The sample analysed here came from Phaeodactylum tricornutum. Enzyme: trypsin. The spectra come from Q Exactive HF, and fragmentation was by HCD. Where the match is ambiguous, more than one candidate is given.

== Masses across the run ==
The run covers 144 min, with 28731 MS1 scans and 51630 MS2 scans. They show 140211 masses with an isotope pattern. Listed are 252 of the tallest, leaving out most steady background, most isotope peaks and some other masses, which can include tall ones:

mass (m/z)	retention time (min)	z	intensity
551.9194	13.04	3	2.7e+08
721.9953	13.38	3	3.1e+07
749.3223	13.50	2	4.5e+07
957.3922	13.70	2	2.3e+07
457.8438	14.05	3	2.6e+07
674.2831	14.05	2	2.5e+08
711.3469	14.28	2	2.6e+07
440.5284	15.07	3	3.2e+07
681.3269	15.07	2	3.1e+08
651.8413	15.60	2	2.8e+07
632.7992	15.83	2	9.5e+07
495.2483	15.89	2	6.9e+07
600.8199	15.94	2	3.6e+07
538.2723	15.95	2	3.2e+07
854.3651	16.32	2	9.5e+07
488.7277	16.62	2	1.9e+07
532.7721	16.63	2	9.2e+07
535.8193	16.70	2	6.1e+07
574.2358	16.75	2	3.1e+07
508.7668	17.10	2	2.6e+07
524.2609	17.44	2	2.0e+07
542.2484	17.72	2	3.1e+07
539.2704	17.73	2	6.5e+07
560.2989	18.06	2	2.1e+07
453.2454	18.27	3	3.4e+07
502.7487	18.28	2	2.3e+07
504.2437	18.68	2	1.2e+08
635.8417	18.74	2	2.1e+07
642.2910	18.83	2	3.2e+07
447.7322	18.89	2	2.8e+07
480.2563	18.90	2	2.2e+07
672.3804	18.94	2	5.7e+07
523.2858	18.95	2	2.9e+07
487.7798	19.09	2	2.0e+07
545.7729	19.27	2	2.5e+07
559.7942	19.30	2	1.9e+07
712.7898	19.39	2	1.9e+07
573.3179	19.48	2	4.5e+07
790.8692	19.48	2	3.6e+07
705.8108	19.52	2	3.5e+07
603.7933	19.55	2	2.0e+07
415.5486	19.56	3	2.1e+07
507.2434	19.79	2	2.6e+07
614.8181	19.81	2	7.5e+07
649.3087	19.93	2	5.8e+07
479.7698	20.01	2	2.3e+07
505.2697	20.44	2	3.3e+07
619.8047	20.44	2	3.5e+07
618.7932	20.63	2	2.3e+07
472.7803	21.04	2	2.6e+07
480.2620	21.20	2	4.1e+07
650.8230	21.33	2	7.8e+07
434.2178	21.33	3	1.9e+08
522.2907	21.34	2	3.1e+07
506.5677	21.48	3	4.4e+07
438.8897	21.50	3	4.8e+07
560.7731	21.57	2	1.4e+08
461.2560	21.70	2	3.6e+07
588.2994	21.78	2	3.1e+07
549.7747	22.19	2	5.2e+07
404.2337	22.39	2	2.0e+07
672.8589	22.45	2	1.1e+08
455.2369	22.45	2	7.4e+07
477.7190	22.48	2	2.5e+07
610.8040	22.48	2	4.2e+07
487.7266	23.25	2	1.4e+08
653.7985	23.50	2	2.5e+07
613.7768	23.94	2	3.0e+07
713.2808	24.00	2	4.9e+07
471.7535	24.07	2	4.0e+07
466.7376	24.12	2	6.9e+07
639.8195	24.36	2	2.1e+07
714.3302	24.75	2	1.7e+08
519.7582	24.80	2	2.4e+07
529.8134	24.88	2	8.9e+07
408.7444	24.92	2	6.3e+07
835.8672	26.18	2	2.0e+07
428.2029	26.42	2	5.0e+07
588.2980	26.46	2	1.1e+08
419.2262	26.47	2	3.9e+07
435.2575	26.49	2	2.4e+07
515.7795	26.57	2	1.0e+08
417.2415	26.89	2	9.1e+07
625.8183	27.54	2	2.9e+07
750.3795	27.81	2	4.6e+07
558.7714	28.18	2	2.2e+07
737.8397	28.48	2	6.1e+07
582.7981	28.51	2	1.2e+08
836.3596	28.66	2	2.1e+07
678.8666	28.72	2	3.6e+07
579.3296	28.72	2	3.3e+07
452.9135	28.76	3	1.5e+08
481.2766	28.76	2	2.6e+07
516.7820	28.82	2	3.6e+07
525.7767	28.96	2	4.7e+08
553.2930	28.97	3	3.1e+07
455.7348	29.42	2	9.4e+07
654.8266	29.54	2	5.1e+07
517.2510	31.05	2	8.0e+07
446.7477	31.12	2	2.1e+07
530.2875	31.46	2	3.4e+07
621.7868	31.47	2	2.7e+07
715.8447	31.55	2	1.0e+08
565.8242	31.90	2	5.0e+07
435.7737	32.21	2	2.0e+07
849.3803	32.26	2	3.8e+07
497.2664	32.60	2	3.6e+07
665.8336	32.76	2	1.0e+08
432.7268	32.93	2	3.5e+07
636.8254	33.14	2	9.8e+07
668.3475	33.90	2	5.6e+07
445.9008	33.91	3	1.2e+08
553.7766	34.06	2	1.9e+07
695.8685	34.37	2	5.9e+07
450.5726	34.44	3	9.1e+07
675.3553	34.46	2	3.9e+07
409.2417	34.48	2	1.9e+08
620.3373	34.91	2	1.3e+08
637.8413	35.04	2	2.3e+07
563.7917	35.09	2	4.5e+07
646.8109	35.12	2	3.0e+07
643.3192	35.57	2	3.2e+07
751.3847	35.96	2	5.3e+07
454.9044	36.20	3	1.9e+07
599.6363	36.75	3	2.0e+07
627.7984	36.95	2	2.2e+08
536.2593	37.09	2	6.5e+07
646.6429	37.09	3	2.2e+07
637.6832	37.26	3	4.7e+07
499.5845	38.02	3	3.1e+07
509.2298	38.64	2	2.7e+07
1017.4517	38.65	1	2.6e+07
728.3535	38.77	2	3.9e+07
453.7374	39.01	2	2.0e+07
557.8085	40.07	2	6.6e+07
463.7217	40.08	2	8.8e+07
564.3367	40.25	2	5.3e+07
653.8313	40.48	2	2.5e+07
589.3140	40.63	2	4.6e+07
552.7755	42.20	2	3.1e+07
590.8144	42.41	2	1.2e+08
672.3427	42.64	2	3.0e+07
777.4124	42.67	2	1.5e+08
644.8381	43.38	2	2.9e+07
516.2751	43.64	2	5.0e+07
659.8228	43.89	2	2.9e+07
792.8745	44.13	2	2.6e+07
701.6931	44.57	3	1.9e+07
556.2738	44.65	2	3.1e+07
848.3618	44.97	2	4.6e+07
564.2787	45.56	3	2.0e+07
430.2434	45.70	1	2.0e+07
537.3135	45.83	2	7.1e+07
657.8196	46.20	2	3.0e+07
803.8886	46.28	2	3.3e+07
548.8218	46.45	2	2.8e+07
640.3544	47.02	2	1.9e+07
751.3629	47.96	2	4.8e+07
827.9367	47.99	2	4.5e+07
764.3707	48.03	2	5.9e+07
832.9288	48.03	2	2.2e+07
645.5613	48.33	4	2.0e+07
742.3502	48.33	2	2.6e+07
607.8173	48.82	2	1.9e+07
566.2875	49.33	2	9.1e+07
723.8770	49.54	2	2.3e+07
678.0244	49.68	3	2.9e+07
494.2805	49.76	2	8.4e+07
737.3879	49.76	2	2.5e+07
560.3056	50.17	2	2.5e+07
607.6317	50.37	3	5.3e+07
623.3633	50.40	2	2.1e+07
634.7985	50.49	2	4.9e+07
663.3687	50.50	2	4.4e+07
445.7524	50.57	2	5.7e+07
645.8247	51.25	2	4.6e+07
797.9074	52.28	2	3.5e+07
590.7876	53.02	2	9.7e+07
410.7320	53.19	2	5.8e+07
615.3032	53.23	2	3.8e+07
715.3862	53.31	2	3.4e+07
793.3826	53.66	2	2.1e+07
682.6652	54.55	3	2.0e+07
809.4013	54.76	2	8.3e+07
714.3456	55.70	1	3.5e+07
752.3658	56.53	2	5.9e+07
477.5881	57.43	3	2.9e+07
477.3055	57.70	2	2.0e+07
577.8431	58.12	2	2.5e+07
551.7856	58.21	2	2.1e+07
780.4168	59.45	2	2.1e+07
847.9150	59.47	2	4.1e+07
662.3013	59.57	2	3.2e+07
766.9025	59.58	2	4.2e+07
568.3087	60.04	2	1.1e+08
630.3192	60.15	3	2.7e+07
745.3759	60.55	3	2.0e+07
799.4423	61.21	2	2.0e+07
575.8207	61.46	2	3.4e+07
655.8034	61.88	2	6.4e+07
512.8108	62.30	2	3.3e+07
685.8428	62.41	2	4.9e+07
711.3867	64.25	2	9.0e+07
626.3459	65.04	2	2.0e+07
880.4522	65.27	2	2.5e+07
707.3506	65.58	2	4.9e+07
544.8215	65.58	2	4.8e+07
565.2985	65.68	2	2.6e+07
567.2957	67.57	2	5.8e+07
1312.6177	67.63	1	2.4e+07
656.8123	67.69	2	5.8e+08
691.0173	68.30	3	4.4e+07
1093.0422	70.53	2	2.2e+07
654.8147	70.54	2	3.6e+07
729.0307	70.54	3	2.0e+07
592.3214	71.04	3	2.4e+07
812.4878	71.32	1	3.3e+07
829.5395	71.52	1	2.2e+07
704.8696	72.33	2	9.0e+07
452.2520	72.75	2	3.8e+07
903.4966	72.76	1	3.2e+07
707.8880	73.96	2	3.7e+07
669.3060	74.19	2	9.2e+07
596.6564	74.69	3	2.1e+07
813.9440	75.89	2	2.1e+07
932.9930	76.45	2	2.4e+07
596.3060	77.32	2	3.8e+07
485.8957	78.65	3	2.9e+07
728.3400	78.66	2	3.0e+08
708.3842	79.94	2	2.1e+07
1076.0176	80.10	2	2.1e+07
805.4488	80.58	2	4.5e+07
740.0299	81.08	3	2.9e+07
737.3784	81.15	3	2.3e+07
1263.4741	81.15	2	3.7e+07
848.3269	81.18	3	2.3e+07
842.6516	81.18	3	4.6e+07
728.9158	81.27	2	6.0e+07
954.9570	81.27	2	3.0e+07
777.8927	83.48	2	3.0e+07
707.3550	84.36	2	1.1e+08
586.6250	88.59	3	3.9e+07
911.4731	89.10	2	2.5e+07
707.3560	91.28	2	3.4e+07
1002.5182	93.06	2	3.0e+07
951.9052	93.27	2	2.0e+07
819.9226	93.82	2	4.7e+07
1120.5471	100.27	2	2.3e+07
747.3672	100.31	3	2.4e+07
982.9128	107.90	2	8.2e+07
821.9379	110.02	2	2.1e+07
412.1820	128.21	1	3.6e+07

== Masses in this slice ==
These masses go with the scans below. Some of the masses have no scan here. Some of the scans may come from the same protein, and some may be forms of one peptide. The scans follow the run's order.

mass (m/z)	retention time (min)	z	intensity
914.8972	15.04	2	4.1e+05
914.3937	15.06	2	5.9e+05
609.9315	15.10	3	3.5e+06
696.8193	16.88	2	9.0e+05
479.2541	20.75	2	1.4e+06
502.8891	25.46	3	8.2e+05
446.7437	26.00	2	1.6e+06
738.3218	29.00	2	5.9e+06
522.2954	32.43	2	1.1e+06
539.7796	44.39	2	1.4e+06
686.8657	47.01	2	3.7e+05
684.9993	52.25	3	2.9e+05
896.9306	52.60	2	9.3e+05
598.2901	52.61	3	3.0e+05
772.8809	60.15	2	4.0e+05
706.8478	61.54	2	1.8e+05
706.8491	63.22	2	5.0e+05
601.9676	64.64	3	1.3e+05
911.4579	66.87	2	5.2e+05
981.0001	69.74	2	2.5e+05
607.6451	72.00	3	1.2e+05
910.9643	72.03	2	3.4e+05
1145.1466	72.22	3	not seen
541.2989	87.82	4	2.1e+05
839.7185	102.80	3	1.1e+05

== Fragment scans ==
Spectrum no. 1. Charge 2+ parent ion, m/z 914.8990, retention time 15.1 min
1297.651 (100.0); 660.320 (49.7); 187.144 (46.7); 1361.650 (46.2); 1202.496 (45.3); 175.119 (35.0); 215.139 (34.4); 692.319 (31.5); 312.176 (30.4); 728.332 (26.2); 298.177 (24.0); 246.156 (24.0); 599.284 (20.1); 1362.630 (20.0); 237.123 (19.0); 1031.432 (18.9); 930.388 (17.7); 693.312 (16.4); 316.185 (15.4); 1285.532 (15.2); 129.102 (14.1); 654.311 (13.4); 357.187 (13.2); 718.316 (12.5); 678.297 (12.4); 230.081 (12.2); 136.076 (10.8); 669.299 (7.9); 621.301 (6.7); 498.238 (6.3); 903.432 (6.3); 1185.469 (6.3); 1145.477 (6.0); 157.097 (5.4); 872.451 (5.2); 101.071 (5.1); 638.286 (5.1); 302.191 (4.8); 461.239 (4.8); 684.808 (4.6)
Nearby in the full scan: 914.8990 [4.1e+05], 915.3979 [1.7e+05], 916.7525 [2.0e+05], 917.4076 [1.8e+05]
Candidate: TLTYM(ox)GNTSDETGEHR picked at isotope +1
Posterior probability: 99%
Protein: Enoyl reductase (ER) domain-containing protein (PHATRDRAFT_30246, B7GA85)
Ions assigned: 136.076 (immonium Y) | 175.119 (y1) | 187.144 (a2) | 215.139 (b2) | 298.177 (b3-H2O) | 312.176 (y2) | 316.185 (b3) | 461.239 (b4-H2O) | 498.238 (y4) | 599.284 (y5) | 728.332 (y6) | 930.388 (y8) | 1031.432 (y9) | 1145.477 (y10) | 1185.469 (y11-NH3) | 1202.496 (y11) | 1285.532 (y12-CH4SO)

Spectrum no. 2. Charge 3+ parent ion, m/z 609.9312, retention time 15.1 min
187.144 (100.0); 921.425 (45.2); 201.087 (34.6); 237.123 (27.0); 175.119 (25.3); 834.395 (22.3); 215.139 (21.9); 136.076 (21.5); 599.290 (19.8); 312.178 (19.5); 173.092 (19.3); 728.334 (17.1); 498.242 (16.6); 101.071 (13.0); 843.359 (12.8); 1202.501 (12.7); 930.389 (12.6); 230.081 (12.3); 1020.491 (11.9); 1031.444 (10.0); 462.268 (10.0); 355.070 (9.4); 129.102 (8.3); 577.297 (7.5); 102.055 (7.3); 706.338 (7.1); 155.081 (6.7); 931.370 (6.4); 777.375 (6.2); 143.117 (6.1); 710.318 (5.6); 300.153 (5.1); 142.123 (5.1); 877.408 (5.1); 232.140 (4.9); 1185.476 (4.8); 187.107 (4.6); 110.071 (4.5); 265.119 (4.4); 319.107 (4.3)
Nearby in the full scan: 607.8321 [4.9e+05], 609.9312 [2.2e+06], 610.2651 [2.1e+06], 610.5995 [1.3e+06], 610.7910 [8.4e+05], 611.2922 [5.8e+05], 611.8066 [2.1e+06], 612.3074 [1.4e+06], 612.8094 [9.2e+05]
Candidate: TLTYM(ox)GNTSDETGEHR
Posterior probability: 99%
Protein: Enoyl reductase (ER) domain-containing protein (PHATRDRAFT_30246, B7GA85)
Ions assigned: 102.055 (immonium E) | 110.071 (immonium H) | 136.076 (immonium Y) | 175.119 (y1) | 187.144 (a2) | 215.139 (b2) | 237.123 (int TY-CO) | 265.119 (int TY) | 312.178 (y2) | 319.107 (int M(ox)GN) | 498.242 (y4) | 599.290 (y5) | 710.318 (y6-H2O) | 728.334 (y6) | 834.395 (b8-CH4SO) | 843.359 (y7) | 921.425 (b9-CH4SO) | 930.389 (y8) | 1031.444 (y9) | 1185.476 (y11-NH3) | 1202.501 (y11)

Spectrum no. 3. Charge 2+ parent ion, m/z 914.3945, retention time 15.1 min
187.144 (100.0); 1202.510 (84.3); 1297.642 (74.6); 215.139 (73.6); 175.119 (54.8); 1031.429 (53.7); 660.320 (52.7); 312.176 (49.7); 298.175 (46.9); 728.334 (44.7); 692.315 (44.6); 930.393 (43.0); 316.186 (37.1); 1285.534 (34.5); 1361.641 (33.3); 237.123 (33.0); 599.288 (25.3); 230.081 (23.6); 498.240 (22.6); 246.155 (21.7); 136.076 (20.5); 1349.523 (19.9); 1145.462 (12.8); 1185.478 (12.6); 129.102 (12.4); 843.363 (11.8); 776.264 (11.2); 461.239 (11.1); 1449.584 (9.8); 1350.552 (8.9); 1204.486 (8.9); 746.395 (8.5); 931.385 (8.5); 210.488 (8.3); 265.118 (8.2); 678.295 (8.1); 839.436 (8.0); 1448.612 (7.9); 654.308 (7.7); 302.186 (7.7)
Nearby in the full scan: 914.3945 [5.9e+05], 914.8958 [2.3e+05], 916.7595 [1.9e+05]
Same neutral mass as scan 2, at another charge and at about the same time. Shared peaks include scan 2's y2, y4, y5, y6, y7, y8, y9 and y11.
Candidate: TLTYM(ox)GNTSDETGEHR
Posterior probability: 99%
Protein: Enoyl reductase (ER) domain-containing protein (PHATRDRAFT_30246, B7GA85)
Ions assigned: 136.076 (immonium Y) | 175.119 (y1) | 187.144 (a2) | 215.139 (b2) | 237.123 (int TY-CO) | 265.118 (int TY) | 298.175 (b3-H2O) | 312.176 (y2) | 316.186 (b3) | 461.239 (b4-H2O) | 498.240 (y4) | 599.288 (y5) | 728.334 (y6) | 843.363 (y7) | 930.393 (y8) | 1031.429 (y9) | 1145.462 (y10) | 1185.478 (y11-NH3) | 1202.510 (y11) | 1285.534 (y12-CH4SO) | 1349.523 (y12)

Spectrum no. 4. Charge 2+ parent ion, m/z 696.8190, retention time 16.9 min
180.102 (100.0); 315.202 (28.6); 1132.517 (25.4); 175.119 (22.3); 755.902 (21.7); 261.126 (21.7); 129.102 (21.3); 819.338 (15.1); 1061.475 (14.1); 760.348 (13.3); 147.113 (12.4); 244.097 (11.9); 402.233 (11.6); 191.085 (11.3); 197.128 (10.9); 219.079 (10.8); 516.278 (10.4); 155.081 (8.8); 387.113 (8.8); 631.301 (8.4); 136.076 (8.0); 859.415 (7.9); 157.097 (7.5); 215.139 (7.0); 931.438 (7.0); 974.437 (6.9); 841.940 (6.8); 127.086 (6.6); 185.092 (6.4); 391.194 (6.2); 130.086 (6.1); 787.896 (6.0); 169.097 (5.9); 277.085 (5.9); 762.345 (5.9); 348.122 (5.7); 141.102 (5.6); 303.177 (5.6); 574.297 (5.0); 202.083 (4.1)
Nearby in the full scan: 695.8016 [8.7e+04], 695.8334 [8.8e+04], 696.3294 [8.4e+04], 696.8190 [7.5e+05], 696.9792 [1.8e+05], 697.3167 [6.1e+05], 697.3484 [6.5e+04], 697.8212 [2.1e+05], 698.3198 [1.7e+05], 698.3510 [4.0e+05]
Candidate: IM(ox)ASDVEDNSPAK
Posterior probability: 99%
Protein: PDZ domain-containing protein (PHATR_46670, B5Y3E3)
Ions assigned: 129.102 (y1-H2O) | 130.086 (y1-NH3) | 147.113 (y1) | 197.128 (b2-CH4SO) | 261.126 (b2) | 315.202 (y3) | 402.233 (y4) | 516.278 (y5) | 631.301 (y6) | 760.348 (y7) | 859.415 (y8) | 974.437 (y9) | 1061.475 (y10) | 1132.517 (y11)

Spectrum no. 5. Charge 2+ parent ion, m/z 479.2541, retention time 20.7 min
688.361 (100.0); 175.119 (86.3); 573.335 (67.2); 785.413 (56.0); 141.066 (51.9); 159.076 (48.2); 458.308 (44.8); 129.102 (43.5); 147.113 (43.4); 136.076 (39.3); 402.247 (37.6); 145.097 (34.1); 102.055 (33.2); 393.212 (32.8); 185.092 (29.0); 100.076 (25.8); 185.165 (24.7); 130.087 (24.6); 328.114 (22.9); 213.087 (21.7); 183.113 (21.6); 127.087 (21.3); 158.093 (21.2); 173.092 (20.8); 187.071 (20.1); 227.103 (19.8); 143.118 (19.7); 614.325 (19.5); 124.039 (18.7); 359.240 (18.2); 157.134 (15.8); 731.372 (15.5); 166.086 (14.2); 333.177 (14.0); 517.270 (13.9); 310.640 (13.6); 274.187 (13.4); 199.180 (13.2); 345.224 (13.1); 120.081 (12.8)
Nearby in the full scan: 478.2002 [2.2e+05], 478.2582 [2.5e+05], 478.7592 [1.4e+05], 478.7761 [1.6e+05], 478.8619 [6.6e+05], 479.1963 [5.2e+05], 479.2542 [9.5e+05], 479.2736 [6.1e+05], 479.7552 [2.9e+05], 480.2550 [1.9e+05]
Candidate: ATPDDVALR
Posterior probability: 99%
Protein: PDZ domain-containing protein (PHATR_46670, B5Y3E3)
Ions assigned: 145.097 (a2) | 158.093 (y1-NH3) | 173.092 (b2) | 175.119 (y1) | 328.114 (int PDD) | 359.240 (y3) | 393.212 (y7++) | 458.308 (y4) | 573.335 (y5) | 688.361 (y6) | 785.413 (y7)

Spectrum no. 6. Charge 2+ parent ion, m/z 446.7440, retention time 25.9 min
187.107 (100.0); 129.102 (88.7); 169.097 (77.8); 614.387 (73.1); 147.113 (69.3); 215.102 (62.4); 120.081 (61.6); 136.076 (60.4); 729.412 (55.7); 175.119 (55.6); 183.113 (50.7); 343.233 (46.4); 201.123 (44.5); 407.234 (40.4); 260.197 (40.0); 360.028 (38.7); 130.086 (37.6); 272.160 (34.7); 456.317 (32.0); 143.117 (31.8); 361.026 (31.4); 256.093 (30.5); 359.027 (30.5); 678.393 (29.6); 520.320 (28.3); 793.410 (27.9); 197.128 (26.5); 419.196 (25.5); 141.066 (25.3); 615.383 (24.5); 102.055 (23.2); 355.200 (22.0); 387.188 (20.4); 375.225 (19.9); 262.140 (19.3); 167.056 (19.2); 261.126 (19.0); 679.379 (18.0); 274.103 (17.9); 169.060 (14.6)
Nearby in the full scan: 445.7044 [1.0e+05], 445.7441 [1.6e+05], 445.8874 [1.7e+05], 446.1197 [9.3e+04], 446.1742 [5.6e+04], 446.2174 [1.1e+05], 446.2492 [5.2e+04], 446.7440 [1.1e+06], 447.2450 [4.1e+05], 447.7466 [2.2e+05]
Candidate: VDSALM(ox)LK
Posterior probability: 99%
Protein: Enoyl reductase (ER) domain-containing protein (PHATRDRAFT_30246, B7GA85)
Ions assigned: 129.102 (y1-H2O) | 130.086 (y1-NH3) | 147.113 (y1) | 187.107 (a2) | 215.102 (b2) | 256.093 (int DSA-H2O) | 260.197 (y2) | 272.160 (int SAL) | 274.103 (int DSA) | 343.233 (y3-CH4SO) | 387.188 (int DSAL) | 407.234 (y3) | 419.196 (int SALM(ox)) | 456.317 (y4-CH4SO) | 520.320 (y4) | 614.387 (y6-CH4SO) | 678.393 (y6) | 729.412 (y7-CH4SO) | 793.410 (y7)

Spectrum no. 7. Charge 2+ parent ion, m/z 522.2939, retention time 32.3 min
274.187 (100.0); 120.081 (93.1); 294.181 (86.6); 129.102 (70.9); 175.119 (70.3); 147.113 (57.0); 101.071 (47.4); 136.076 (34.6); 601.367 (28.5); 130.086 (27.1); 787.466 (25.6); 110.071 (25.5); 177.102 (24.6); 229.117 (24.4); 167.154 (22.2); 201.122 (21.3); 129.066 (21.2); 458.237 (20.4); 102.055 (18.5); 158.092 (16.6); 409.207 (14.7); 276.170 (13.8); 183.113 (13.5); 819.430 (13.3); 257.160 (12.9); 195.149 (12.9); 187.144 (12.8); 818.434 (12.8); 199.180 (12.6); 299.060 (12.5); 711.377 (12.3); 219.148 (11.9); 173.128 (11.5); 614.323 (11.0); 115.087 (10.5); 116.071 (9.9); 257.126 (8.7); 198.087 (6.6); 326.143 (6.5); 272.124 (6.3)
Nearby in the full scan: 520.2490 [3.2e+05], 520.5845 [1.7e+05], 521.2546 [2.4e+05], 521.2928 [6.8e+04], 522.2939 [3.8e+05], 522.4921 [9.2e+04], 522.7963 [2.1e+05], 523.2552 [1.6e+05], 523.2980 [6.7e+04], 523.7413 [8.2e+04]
Candidate: GAQSVVIDVR
Posterior probability: 99%
Protein: PDZ domain-containing protein (PHATR_46670, B5Y3E3)
Ions assigned: 101.071 (a2) | 129.066 (b2) | 158.092 (y1-NH3) | 175.119 (y1) | 257.126 (b3) | 257.160 (y2-NH3) | 274.187 (y2) | 326.143 (b4-H2O) | 601.367 (y5) | 787.466 (y7)

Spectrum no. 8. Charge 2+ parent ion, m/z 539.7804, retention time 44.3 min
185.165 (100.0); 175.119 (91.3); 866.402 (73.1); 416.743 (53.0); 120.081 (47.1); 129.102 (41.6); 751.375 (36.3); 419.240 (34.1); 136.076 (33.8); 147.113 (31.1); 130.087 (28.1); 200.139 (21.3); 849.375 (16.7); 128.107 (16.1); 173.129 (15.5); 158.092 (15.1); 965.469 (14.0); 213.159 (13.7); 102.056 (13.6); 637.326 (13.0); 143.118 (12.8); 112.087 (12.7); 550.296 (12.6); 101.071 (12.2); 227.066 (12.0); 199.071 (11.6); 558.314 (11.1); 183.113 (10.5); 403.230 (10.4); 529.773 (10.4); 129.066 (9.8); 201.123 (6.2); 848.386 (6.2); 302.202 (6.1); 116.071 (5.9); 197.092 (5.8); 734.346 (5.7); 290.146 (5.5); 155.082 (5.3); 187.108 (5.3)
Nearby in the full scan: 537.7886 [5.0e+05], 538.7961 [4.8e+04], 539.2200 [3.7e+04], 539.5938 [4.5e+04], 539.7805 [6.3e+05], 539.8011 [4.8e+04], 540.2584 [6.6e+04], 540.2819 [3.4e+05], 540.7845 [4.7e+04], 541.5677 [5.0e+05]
Candidate: LVDNSFLDR
Posterior probability: 99%
Protein: PDZ domain-containing protein (PHATR_46670, B5Y3E3)
Ions assigned: 112.087 (immonium R-NH3) | 120.081 (immonium F) | 158.092 (y1-NH3) | 175.119 (y1) | 185.165 (a2) | 213.159 (b2) | 290.146 (y2) | 403.230 (y3) | 550.296 (y4) | 637.326 (y5) | 734.346 (y6-NH3) | 751.375 (y6) | 848.386 (y7-H2O) | 849.375 (y7-NH3) | 866.402 (y7) | 965.469 (y8)

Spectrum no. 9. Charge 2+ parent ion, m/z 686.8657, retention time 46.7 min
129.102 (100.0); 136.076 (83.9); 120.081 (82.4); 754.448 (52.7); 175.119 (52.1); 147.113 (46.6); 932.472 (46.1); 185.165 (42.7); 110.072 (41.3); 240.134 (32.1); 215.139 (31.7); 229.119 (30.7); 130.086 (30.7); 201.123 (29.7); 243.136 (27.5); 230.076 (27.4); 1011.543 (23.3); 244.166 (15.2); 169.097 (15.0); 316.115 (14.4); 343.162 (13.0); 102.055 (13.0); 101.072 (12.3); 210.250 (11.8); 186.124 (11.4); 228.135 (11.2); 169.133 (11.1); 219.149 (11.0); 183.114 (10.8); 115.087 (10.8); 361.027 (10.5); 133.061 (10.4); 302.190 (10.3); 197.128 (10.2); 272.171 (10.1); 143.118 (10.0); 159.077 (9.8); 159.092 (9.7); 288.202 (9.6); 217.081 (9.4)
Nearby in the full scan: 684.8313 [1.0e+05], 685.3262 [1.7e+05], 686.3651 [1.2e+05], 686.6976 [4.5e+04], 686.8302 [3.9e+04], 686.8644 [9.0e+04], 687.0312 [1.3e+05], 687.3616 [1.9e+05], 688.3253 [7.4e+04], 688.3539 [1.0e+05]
Candidate: not identified

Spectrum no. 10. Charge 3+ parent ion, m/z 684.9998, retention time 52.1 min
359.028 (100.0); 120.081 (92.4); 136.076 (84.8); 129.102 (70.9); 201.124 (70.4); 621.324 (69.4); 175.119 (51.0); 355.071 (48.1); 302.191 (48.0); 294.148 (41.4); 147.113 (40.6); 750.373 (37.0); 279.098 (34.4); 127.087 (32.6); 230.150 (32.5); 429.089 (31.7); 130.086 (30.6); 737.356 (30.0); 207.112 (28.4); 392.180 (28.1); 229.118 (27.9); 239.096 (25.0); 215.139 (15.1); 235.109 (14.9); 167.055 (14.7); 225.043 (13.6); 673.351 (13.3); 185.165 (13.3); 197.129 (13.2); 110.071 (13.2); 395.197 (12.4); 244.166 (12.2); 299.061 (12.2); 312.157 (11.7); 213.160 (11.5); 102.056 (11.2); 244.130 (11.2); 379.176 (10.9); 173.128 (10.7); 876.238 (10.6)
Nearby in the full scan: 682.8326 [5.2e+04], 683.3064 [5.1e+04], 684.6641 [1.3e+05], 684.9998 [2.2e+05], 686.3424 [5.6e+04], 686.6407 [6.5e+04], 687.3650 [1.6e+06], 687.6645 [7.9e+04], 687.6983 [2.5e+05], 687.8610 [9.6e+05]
Candidate: unknown

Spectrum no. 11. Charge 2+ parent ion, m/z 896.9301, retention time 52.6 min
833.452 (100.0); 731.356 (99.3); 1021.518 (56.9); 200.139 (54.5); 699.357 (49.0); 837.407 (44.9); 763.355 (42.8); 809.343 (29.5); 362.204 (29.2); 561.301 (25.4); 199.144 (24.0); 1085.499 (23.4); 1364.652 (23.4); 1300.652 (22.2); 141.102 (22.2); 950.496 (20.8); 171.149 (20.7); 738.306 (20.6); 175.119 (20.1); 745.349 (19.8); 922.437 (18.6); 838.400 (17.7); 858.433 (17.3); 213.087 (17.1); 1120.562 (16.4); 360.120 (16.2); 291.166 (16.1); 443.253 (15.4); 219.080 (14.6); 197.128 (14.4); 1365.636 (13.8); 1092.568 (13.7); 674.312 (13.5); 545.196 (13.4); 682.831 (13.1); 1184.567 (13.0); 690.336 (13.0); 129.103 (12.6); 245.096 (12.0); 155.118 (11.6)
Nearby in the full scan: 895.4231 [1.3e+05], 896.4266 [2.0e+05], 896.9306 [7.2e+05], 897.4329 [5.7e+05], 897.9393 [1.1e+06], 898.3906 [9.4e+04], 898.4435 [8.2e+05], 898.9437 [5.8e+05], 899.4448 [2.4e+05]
Candidate: NLPDM(ox)NAAIFEAQAGSK
Posterior probability: 99%
Protein: ACT domain-containing protein (PHATRDRAFT_45408, B7FXL0)
Ions assigned: 129.103 (y1-H2O) | 200.139 (a2) | 291.166 (y3) | 360.120 (int PDM(ox)) | 362.204 (y4) | 561.301 (y6) | 690.336 (y7) | 837.407 (y8) | 950.496 (y9) | 1021.518 (y10) | 1085.499 (b10-H2O) | 1092.568 (y11)

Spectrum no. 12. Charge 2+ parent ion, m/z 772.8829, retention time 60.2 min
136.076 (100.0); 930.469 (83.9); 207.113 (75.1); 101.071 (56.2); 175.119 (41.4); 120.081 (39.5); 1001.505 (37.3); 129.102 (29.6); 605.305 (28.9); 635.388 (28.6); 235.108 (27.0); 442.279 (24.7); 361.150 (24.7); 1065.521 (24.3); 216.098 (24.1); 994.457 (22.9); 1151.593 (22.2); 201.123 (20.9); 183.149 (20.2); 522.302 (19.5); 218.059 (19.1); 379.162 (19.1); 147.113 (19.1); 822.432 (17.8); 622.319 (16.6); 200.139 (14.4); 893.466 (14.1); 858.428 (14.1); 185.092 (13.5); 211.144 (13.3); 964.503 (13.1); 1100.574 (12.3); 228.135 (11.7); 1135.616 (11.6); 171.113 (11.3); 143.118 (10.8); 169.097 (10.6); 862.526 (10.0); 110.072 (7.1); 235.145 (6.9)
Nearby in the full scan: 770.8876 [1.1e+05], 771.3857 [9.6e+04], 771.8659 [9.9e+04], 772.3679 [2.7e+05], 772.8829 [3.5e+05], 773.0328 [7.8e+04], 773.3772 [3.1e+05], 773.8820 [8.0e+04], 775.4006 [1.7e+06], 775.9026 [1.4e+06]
Candidate: SFSGTTAATVAEQFK
Posterior probability: 99%
Protein: PDZ domain-containing protein (PHATR_46670, B5Y3E3)
Ions assigned: 101.071 (immonium Q) | 120.081 (immonium F) | 129.102 (y1-H2O) | 147.113 (y1) | 207.113 (a2) | 235.108 (b2) | 361.150 (b4-H2O) | 379.162 (b4) | 622.319 (y5) | 822.432 (y7) | 893.466 (y8) | 964.503 (y9)

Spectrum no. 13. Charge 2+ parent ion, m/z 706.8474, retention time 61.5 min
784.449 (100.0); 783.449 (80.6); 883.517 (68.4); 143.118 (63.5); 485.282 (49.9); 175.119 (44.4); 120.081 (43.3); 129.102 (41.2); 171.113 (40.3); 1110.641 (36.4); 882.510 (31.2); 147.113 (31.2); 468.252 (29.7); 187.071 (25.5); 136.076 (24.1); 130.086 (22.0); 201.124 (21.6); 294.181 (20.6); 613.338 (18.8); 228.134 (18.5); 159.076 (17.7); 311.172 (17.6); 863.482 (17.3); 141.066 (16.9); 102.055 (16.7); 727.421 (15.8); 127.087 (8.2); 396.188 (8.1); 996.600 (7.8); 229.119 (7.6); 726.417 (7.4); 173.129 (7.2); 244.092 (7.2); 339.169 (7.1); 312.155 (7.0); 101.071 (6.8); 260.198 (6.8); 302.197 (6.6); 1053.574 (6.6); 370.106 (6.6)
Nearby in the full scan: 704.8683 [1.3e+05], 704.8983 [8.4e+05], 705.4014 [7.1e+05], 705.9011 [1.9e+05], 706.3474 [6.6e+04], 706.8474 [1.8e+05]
Candidate: ADATSC(cam)LQASLFK picked at isotope +1
Posterior probability: 25%
Alternative assignments: ADATSC(cam)LQASIFK picked at isotope +1 25%
The sequence fits with Ile and with Leu.
Protein: PDZ domain-containing protein (PHATR_46670, B5Y3E3), if the peptide is right
Ions assigned (first sequence): 101.071 (immonium Q) | 120.081 (immonium F) | 129.102 (y1-H2O) | 130.086 (y1-NH3) | 147.113 (y1) | 159.076 (a2) | 187.071 (b2) | 294.181 (y2)

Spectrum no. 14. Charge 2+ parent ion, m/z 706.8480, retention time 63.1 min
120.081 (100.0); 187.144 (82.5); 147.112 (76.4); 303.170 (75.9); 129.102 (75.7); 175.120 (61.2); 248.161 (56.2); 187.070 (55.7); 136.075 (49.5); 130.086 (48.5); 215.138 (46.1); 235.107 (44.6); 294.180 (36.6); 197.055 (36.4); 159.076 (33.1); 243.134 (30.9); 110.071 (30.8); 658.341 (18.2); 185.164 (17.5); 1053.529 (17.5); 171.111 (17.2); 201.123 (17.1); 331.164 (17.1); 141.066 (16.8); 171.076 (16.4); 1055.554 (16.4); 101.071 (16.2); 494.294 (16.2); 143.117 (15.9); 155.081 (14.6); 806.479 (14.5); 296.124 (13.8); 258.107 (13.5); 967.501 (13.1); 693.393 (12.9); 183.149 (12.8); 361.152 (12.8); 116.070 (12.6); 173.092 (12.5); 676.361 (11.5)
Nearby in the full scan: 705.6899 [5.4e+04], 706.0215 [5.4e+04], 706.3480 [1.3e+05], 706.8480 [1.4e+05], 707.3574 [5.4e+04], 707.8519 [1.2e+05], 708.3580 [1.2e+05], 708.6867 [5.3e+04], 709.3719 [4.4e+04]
Candidate: ADATSC(cam)LQASLFK picked at isotope +1
Posterior probability: 50%
Alternative assignments: ADATSC(cam)LQASIFK picked at isotope +1 50%
The sequence fits with Ile and with Leu.
Protein: PDZ domain-containing protein (PHATR_46670, B5Y3E3)
Ions assigned (first sequence): 101.071 (immonium Q) | 120.081 (immonium F) | 129.102 (y1-H2O) | 130.086 (y1-NH3) | 147.112 (y1) | 159.076 (a2) | 187.070 (b2) | 258.107 (b3) | 294.180 (y2) | 361.152 (int SC(cam)L) | 494.294 (y4) | 676.361 (y6-NH3) | 693.393 (y6) | 806.479 (y7) | 1053.529 (y9)

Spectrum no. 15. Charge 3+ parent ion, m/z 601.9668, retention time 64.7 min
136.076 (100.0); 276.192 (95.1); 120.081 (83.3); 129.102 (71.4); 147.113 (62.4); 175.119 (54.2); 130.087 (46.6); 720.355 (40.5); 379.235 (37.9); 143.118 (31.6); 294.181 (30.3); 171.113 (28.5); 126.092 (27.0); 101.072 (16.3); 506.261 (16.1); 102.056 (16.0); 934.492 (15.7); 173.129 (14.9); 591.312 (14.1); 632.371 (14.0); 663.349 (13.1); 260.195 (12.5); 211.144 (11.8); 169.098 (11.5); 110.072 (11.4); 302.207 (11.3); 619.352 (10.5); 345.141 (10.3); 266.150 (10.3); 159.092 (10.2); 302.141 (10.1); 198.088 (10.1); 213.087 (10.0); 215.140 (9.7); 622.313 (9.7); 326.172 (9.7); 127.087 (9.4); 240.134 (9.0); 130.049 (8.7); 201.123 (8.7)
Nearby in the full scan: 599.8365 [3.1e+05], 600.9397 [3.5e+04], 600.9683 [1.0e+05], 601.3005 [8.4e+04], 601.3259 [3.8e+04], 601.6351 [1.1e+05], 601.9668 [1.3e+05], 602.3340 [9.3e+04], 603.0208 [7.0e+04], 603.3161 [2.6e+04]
Candidate: PPAIPDEIQAM(ox)GFAEAK picked at isotope +3
Posterior probability: 75%
Protein: Enoyl reductase (ER) domain-containing protein (PHATRDRAFT_30246, B7GA85), if the peptide is right
Ions assigned: 101.072 (immonium Q) | 102.056 (immonium E) | 120.081 (immonium F) | 129.102 (y1-H2O) | 130.087 (y1-NH3) | 147.113 (y1) | 201.123 (y2-NH3) | 266.150 (b3) | 326.172 (int IPD) | 379.235 (b4) | 591.312 (b6) | 622.313 (y6) | 720.355 (b7)

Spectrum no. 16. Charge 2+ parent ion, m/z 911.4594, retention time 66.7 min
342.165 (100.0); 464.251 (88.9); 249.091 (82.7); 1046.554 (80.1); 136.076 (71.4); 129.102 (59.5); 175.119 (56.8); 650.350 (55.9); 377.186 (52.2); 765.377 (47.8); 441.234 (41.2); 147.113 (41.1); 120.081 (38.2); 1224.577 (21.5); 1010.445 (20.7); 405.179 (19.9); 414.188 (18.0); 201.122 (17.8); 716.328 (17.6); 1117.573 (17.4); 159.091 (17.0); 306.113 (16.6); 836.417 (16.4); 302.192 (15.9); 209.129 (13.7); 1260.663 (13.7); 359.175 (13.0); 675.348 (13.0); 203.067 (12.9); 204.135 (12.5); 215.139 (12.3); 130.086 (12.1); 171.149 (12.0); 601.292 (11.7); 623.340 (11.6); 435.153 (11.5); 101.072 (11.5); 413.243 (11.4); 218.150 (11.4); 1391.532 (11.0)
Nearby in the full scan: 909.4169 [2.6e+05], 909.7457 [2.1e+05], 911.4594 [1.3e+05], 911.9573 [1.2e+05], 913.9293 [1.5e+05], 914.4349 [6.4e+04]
Candidate: M(ox)TGVASAAAPLAN(deam)GFDIAK
Posterior probability: 99%
Protein: ACT domain-containing protein (PHATRDRAFT_45408, B7FXL0)
Ions assigned: 120.081 (immonium F) | 129.102 (y1-H2O) | 130.086 (y1-NH3) | 147.113 (y1) | 201.122 (y2-NH3) | 218.150 (y2) | 249.091 (b2) | 306.113 (b3) | 377.186 (a4) | 405.179 (b4) | 435.153 (int N(deam)GFD) | 650.350 (y6) | 765.377 (y7) | 836.417 (y8) | 1046.554 (y10)

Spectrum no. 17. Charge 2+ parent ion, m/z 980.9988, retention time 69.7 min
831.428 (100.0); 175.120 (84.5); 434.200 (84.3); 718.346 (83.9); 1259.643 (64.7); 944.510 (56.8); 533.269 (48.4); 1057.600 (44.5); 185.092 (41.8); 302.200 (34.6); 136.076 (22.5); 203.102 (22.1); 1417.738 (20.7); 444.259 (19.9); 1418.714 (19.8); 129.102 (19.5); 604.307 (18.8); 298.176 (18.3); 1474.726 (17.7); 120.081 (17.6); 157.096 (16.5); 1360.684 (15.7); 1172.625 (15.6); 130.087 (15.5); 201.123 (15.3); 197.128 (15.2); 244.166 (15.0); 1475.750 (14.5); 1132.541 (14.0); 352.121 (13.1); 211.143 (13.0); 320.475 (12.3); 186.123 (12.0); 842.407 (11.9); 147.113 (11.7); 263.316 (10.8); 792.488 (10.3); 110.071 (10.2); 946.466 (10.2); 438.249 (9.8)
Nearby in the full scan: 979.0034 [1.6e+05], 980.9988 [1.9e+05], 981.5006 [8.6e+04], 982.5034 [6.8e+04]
Candidate: TTLGNGGTSDLIINAVGSDR
Posterior probability: 99%
Protein: ACT domain-containing protein (PHATRDRAFT_45408, B7FXL0)
Ions assigned: 129.102 (int VG-CO) | 157.096 (int VG) | 175.120 (y1) | 185.092 (b2-H2O) | 203.102 (b2) | 298.176 (b3-H2O) | 434.200 (y4) | 533.269 (y5) | 604.307 (y6) | 718.346 (y7) | 831.428 (y8) | 944.510 (y9) | 1057.600 (y10) | 1172.625 (y11) | 1259.643 (y12) | 1360.684 (y13) | 1417.738 (y14) | 1474.726 (y15)

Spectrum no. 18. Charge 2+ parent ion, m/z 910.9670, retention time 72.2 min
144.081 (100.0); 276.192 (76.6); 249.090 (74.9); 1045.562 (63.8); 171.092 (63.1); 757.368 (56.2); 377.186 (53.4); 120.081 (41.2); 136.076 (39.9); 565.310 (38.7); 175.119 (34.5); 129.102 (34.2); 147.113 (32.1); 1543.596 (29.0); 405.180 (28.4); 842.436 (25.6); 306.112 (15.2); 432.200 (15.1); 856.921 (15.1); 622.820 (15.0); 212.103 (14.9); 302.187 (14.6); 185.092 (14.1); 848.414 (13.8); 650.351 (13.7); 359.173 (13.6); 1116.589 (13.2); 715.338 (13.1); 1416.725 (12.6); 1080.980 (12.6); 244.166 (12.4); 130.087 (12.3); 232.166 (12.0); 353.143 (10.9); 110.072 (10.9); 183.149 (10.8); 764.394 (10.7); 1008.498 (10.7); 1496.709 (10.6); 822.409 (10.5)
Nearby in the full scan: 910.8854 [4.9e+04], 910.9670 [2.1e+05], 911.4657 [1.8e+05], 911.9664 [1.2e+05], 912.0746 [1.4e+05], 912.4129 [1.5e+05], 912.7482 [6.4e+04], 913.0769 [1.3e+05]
Against scan 16, this peptide measures about 0.98 Da lighter. Shared peaks include scan 16's b2, b3, b4, y1 and y6. Shifted by that mass: scan 16's y7 to 764.394, y10 to 1045.562.
Candidate: M(ox)TGVASAAAPLANGFDIAK
Posterior probability: 90%
Protein: ACT domain-containing protein (PHATRDRAFT_45408, B7FXL0)
Ions assigned: 120.081 (immonium F) | 129.102 (y1-H2O) | 130.087 (y1-NH3) | 147.113 (y1) | 185.092 (b2-CH4SO) | 249.090 (b2) | 306.112 (b3) | 377.186 (a4) | 405.180 (b4) | 650.351 (y6) | 764.394 (y7) | 1045.562 (y10)

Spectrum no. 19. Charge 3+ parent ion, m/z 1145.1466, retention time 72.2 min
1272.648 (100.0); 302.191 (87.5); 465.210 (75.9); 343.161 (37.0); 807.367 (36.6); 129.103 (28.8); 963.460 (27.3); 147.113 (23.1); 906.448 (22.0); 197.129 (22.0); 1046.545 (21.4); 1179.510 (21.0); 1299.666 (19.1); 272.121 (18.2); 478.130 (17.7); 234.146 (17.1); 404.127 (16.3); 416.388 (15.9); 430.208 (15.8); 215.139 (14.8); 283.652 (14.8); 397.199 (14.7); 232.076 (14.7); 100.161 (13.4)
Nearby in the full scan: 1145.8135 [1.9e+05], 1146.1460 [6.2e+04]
Candidate: VGDAVC(cam)LGC(cam)VAQSC(cam)LTC(cam)DQC(cam)ESGVDNLC(cam)ASK
Posterior probability: 90%
Protein: Enoyl reductase (ER) domain-containing protein (PHATRDRAFT_30246, B7GA85)
Ions assigned: 129.103 (a2) | 147.113 (y1) | 197.129 (int LT-H2O) | 215.139 (int LT) | 232.076 (int C(cam)A) | 234.146 (y2) | 272.121 (b3) | 343.161 (b4) | 465.210 (y4) | 807.367 (y7) | 906.448 (y8) | 963.460 (y9) | 1179.510 (y11)

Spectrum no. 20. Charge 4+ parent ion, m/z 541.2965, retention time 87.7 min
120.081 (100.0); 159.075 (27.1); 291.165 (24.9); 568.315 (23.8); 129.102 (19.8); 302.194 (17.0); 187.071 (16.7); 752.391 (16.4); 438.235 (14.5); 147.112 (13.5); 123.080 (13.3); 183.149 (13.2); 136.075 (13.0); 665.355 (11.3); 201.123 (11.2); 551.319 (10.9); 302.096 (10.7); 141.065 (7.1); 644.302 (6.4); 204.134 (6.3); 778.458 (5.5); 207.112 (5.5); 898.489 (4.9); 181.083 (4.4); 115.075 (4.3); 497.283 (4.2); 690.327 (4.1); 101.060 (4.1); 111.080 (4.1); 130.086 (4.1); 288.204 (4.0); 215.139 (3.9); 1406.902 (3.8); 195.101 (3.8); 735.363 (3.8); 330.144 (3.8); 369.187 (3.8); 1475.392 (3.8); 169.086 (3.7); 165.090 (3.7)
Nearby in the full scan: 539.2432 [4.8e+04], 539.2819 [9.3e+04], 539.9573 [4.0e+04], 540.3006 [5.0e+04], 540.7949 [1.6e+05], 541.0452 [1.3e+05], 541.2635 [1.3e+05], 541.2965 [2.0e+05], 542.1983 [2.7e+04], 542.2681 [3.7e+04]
Candidate: no peptide assigned

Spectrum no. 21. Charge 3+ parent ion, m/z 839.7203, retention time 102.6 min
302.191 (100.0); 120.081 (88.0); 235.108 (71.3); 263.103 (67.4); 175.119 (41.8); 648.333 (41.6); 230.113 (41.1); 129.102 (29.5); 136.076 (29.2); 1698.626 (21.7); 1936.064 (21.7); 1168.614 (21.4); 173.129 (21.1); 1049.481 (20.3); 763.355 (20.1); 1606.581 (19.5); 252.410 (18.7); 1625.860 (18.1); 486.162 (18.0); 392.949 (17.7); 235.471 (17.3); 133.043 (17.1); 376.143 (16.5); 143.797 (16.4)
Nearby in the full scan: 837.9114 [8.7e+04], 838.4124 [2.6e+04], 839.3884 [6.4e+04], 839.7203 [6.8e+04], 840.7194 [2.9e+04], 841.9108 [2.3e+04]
Candidate: none found

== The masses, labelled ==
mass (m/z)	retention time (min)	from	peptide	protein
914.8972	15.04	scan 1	TLTYM(ox)GNTSDETGEHR picked at isotope +1	Enoyl reductase (ER) domain-containing protein (B7GA85)
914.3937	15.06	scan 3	TLTYM(ox)GNTSDETGEHR	Enoyl reductase (ER) domain-containing protein (B7GA85)
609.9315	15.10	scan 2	TLTYM(ox)GNTSDETGEHR	Enoyl reductase (ER) domain-containing protein (B7GA85)
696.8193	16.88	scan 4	IM(ox)ASDVEDNSPAK	PDZ domain-containing protein (B5Y3E3)
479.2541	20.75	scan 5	ATPDDVALR	PDZ domain-containing protein (B5Y3E3)
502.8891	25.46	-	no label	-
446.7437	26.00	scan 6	VDSALM(ox)LK	Enoyl reductase (ER) domain-containing protein (B7GA85)
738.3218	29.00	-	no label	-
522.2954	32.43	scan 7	GAQSVVIDVR	PDZ domain-containing protein (B5Y3E3)
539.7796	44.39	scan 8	LVDNSFLDR	PDZ domain-containing protein (B5Y3E3)
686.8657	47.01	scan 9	no label	-
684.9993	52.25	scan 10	no label	-
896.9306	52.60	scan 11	NLPDM(ox)NAAIFEAQAGSK	ACT domain-containing protein (B7FXL0)
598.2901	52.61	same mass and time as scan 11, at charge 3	NLPDM(ox)NAAIFEAQAGSK	ACT domain-containing protein (B7FXL0)
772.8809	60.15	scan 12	SFSGTTAATVAEQFK	PDZ domain-containing protein (B5Y3E3)
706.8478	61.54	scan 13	ADATSC(cam)LQASLFK picked at isotope +1 (only a guess)	PDZ domain-containing protein (B5Y3E3), if the peptide is right
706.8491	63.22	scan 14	ADATSC(cam)LQASLFK picked at isotope +1 (I or L uncertain)	PDZ domain-containing protein (B5Y3E3)
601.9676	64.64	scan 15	PPAIPDEIQAM(ox)GFAEAK picked at isotope +3 (uncertain)	Enoyl reductase (ER) domain-containing protein (B7GA85), if the peptide is right
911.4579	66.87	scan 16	M(ox)TGVASAAAPLAN(deam)GFDIAK	ACT domain-containing protein (B7FXL0)
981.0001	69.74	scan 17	TTLGNGGTSDLIINAVGSDR	ACT domain-containing protein (B7FXL0)
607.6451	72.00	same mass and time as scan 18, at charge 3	M(ox)TGVASAAAPLANGFDIAK	ACT domain-containing protein (B7FXL0)
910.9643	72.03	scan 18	M(ox)TGVASAAAPLANGFDIAK	ACT domain-containing protein (B7FXL0)
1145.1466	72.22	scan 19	VGDAVC(cam)LGC(cam)VAQSC(cam)LTC(cam)DQC(cam)ESGVDNLC(cam)ASK	Enoyl reductase (ER) domain-containing protein (B7GA85)
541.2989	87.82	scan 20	no label	-
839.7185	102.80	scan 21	no label	-

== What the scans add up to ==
- Scans 1, 2, 3, 6 and 19: 3 peptides of Enoyl reductase (ER) domain-containing protein (PHATRDRAFT_30246, B7GA85). These scans cover residues 86-132 and 309-316 of its 358 residues. Scan 15 may belong here too.
- Scans 4, 5, 7, 8, 12 and 14: 6 peptides of PDZ domain-containing protein (PHATR_46670, B5Y3E3). These scans cover residues 121-129, 204-216, 238-246, 300-314, 320-329 and 463-475 of its 476 residues. Scan 13 may belong here too.
- Scans 11, 16, 17 and 18: 3 peptides of ACT domain-containing protein (PHATRDRAFT_45408, B7FXL0). These scans cover residues 25-44, 96-112 and 169-187 of its 220 residues.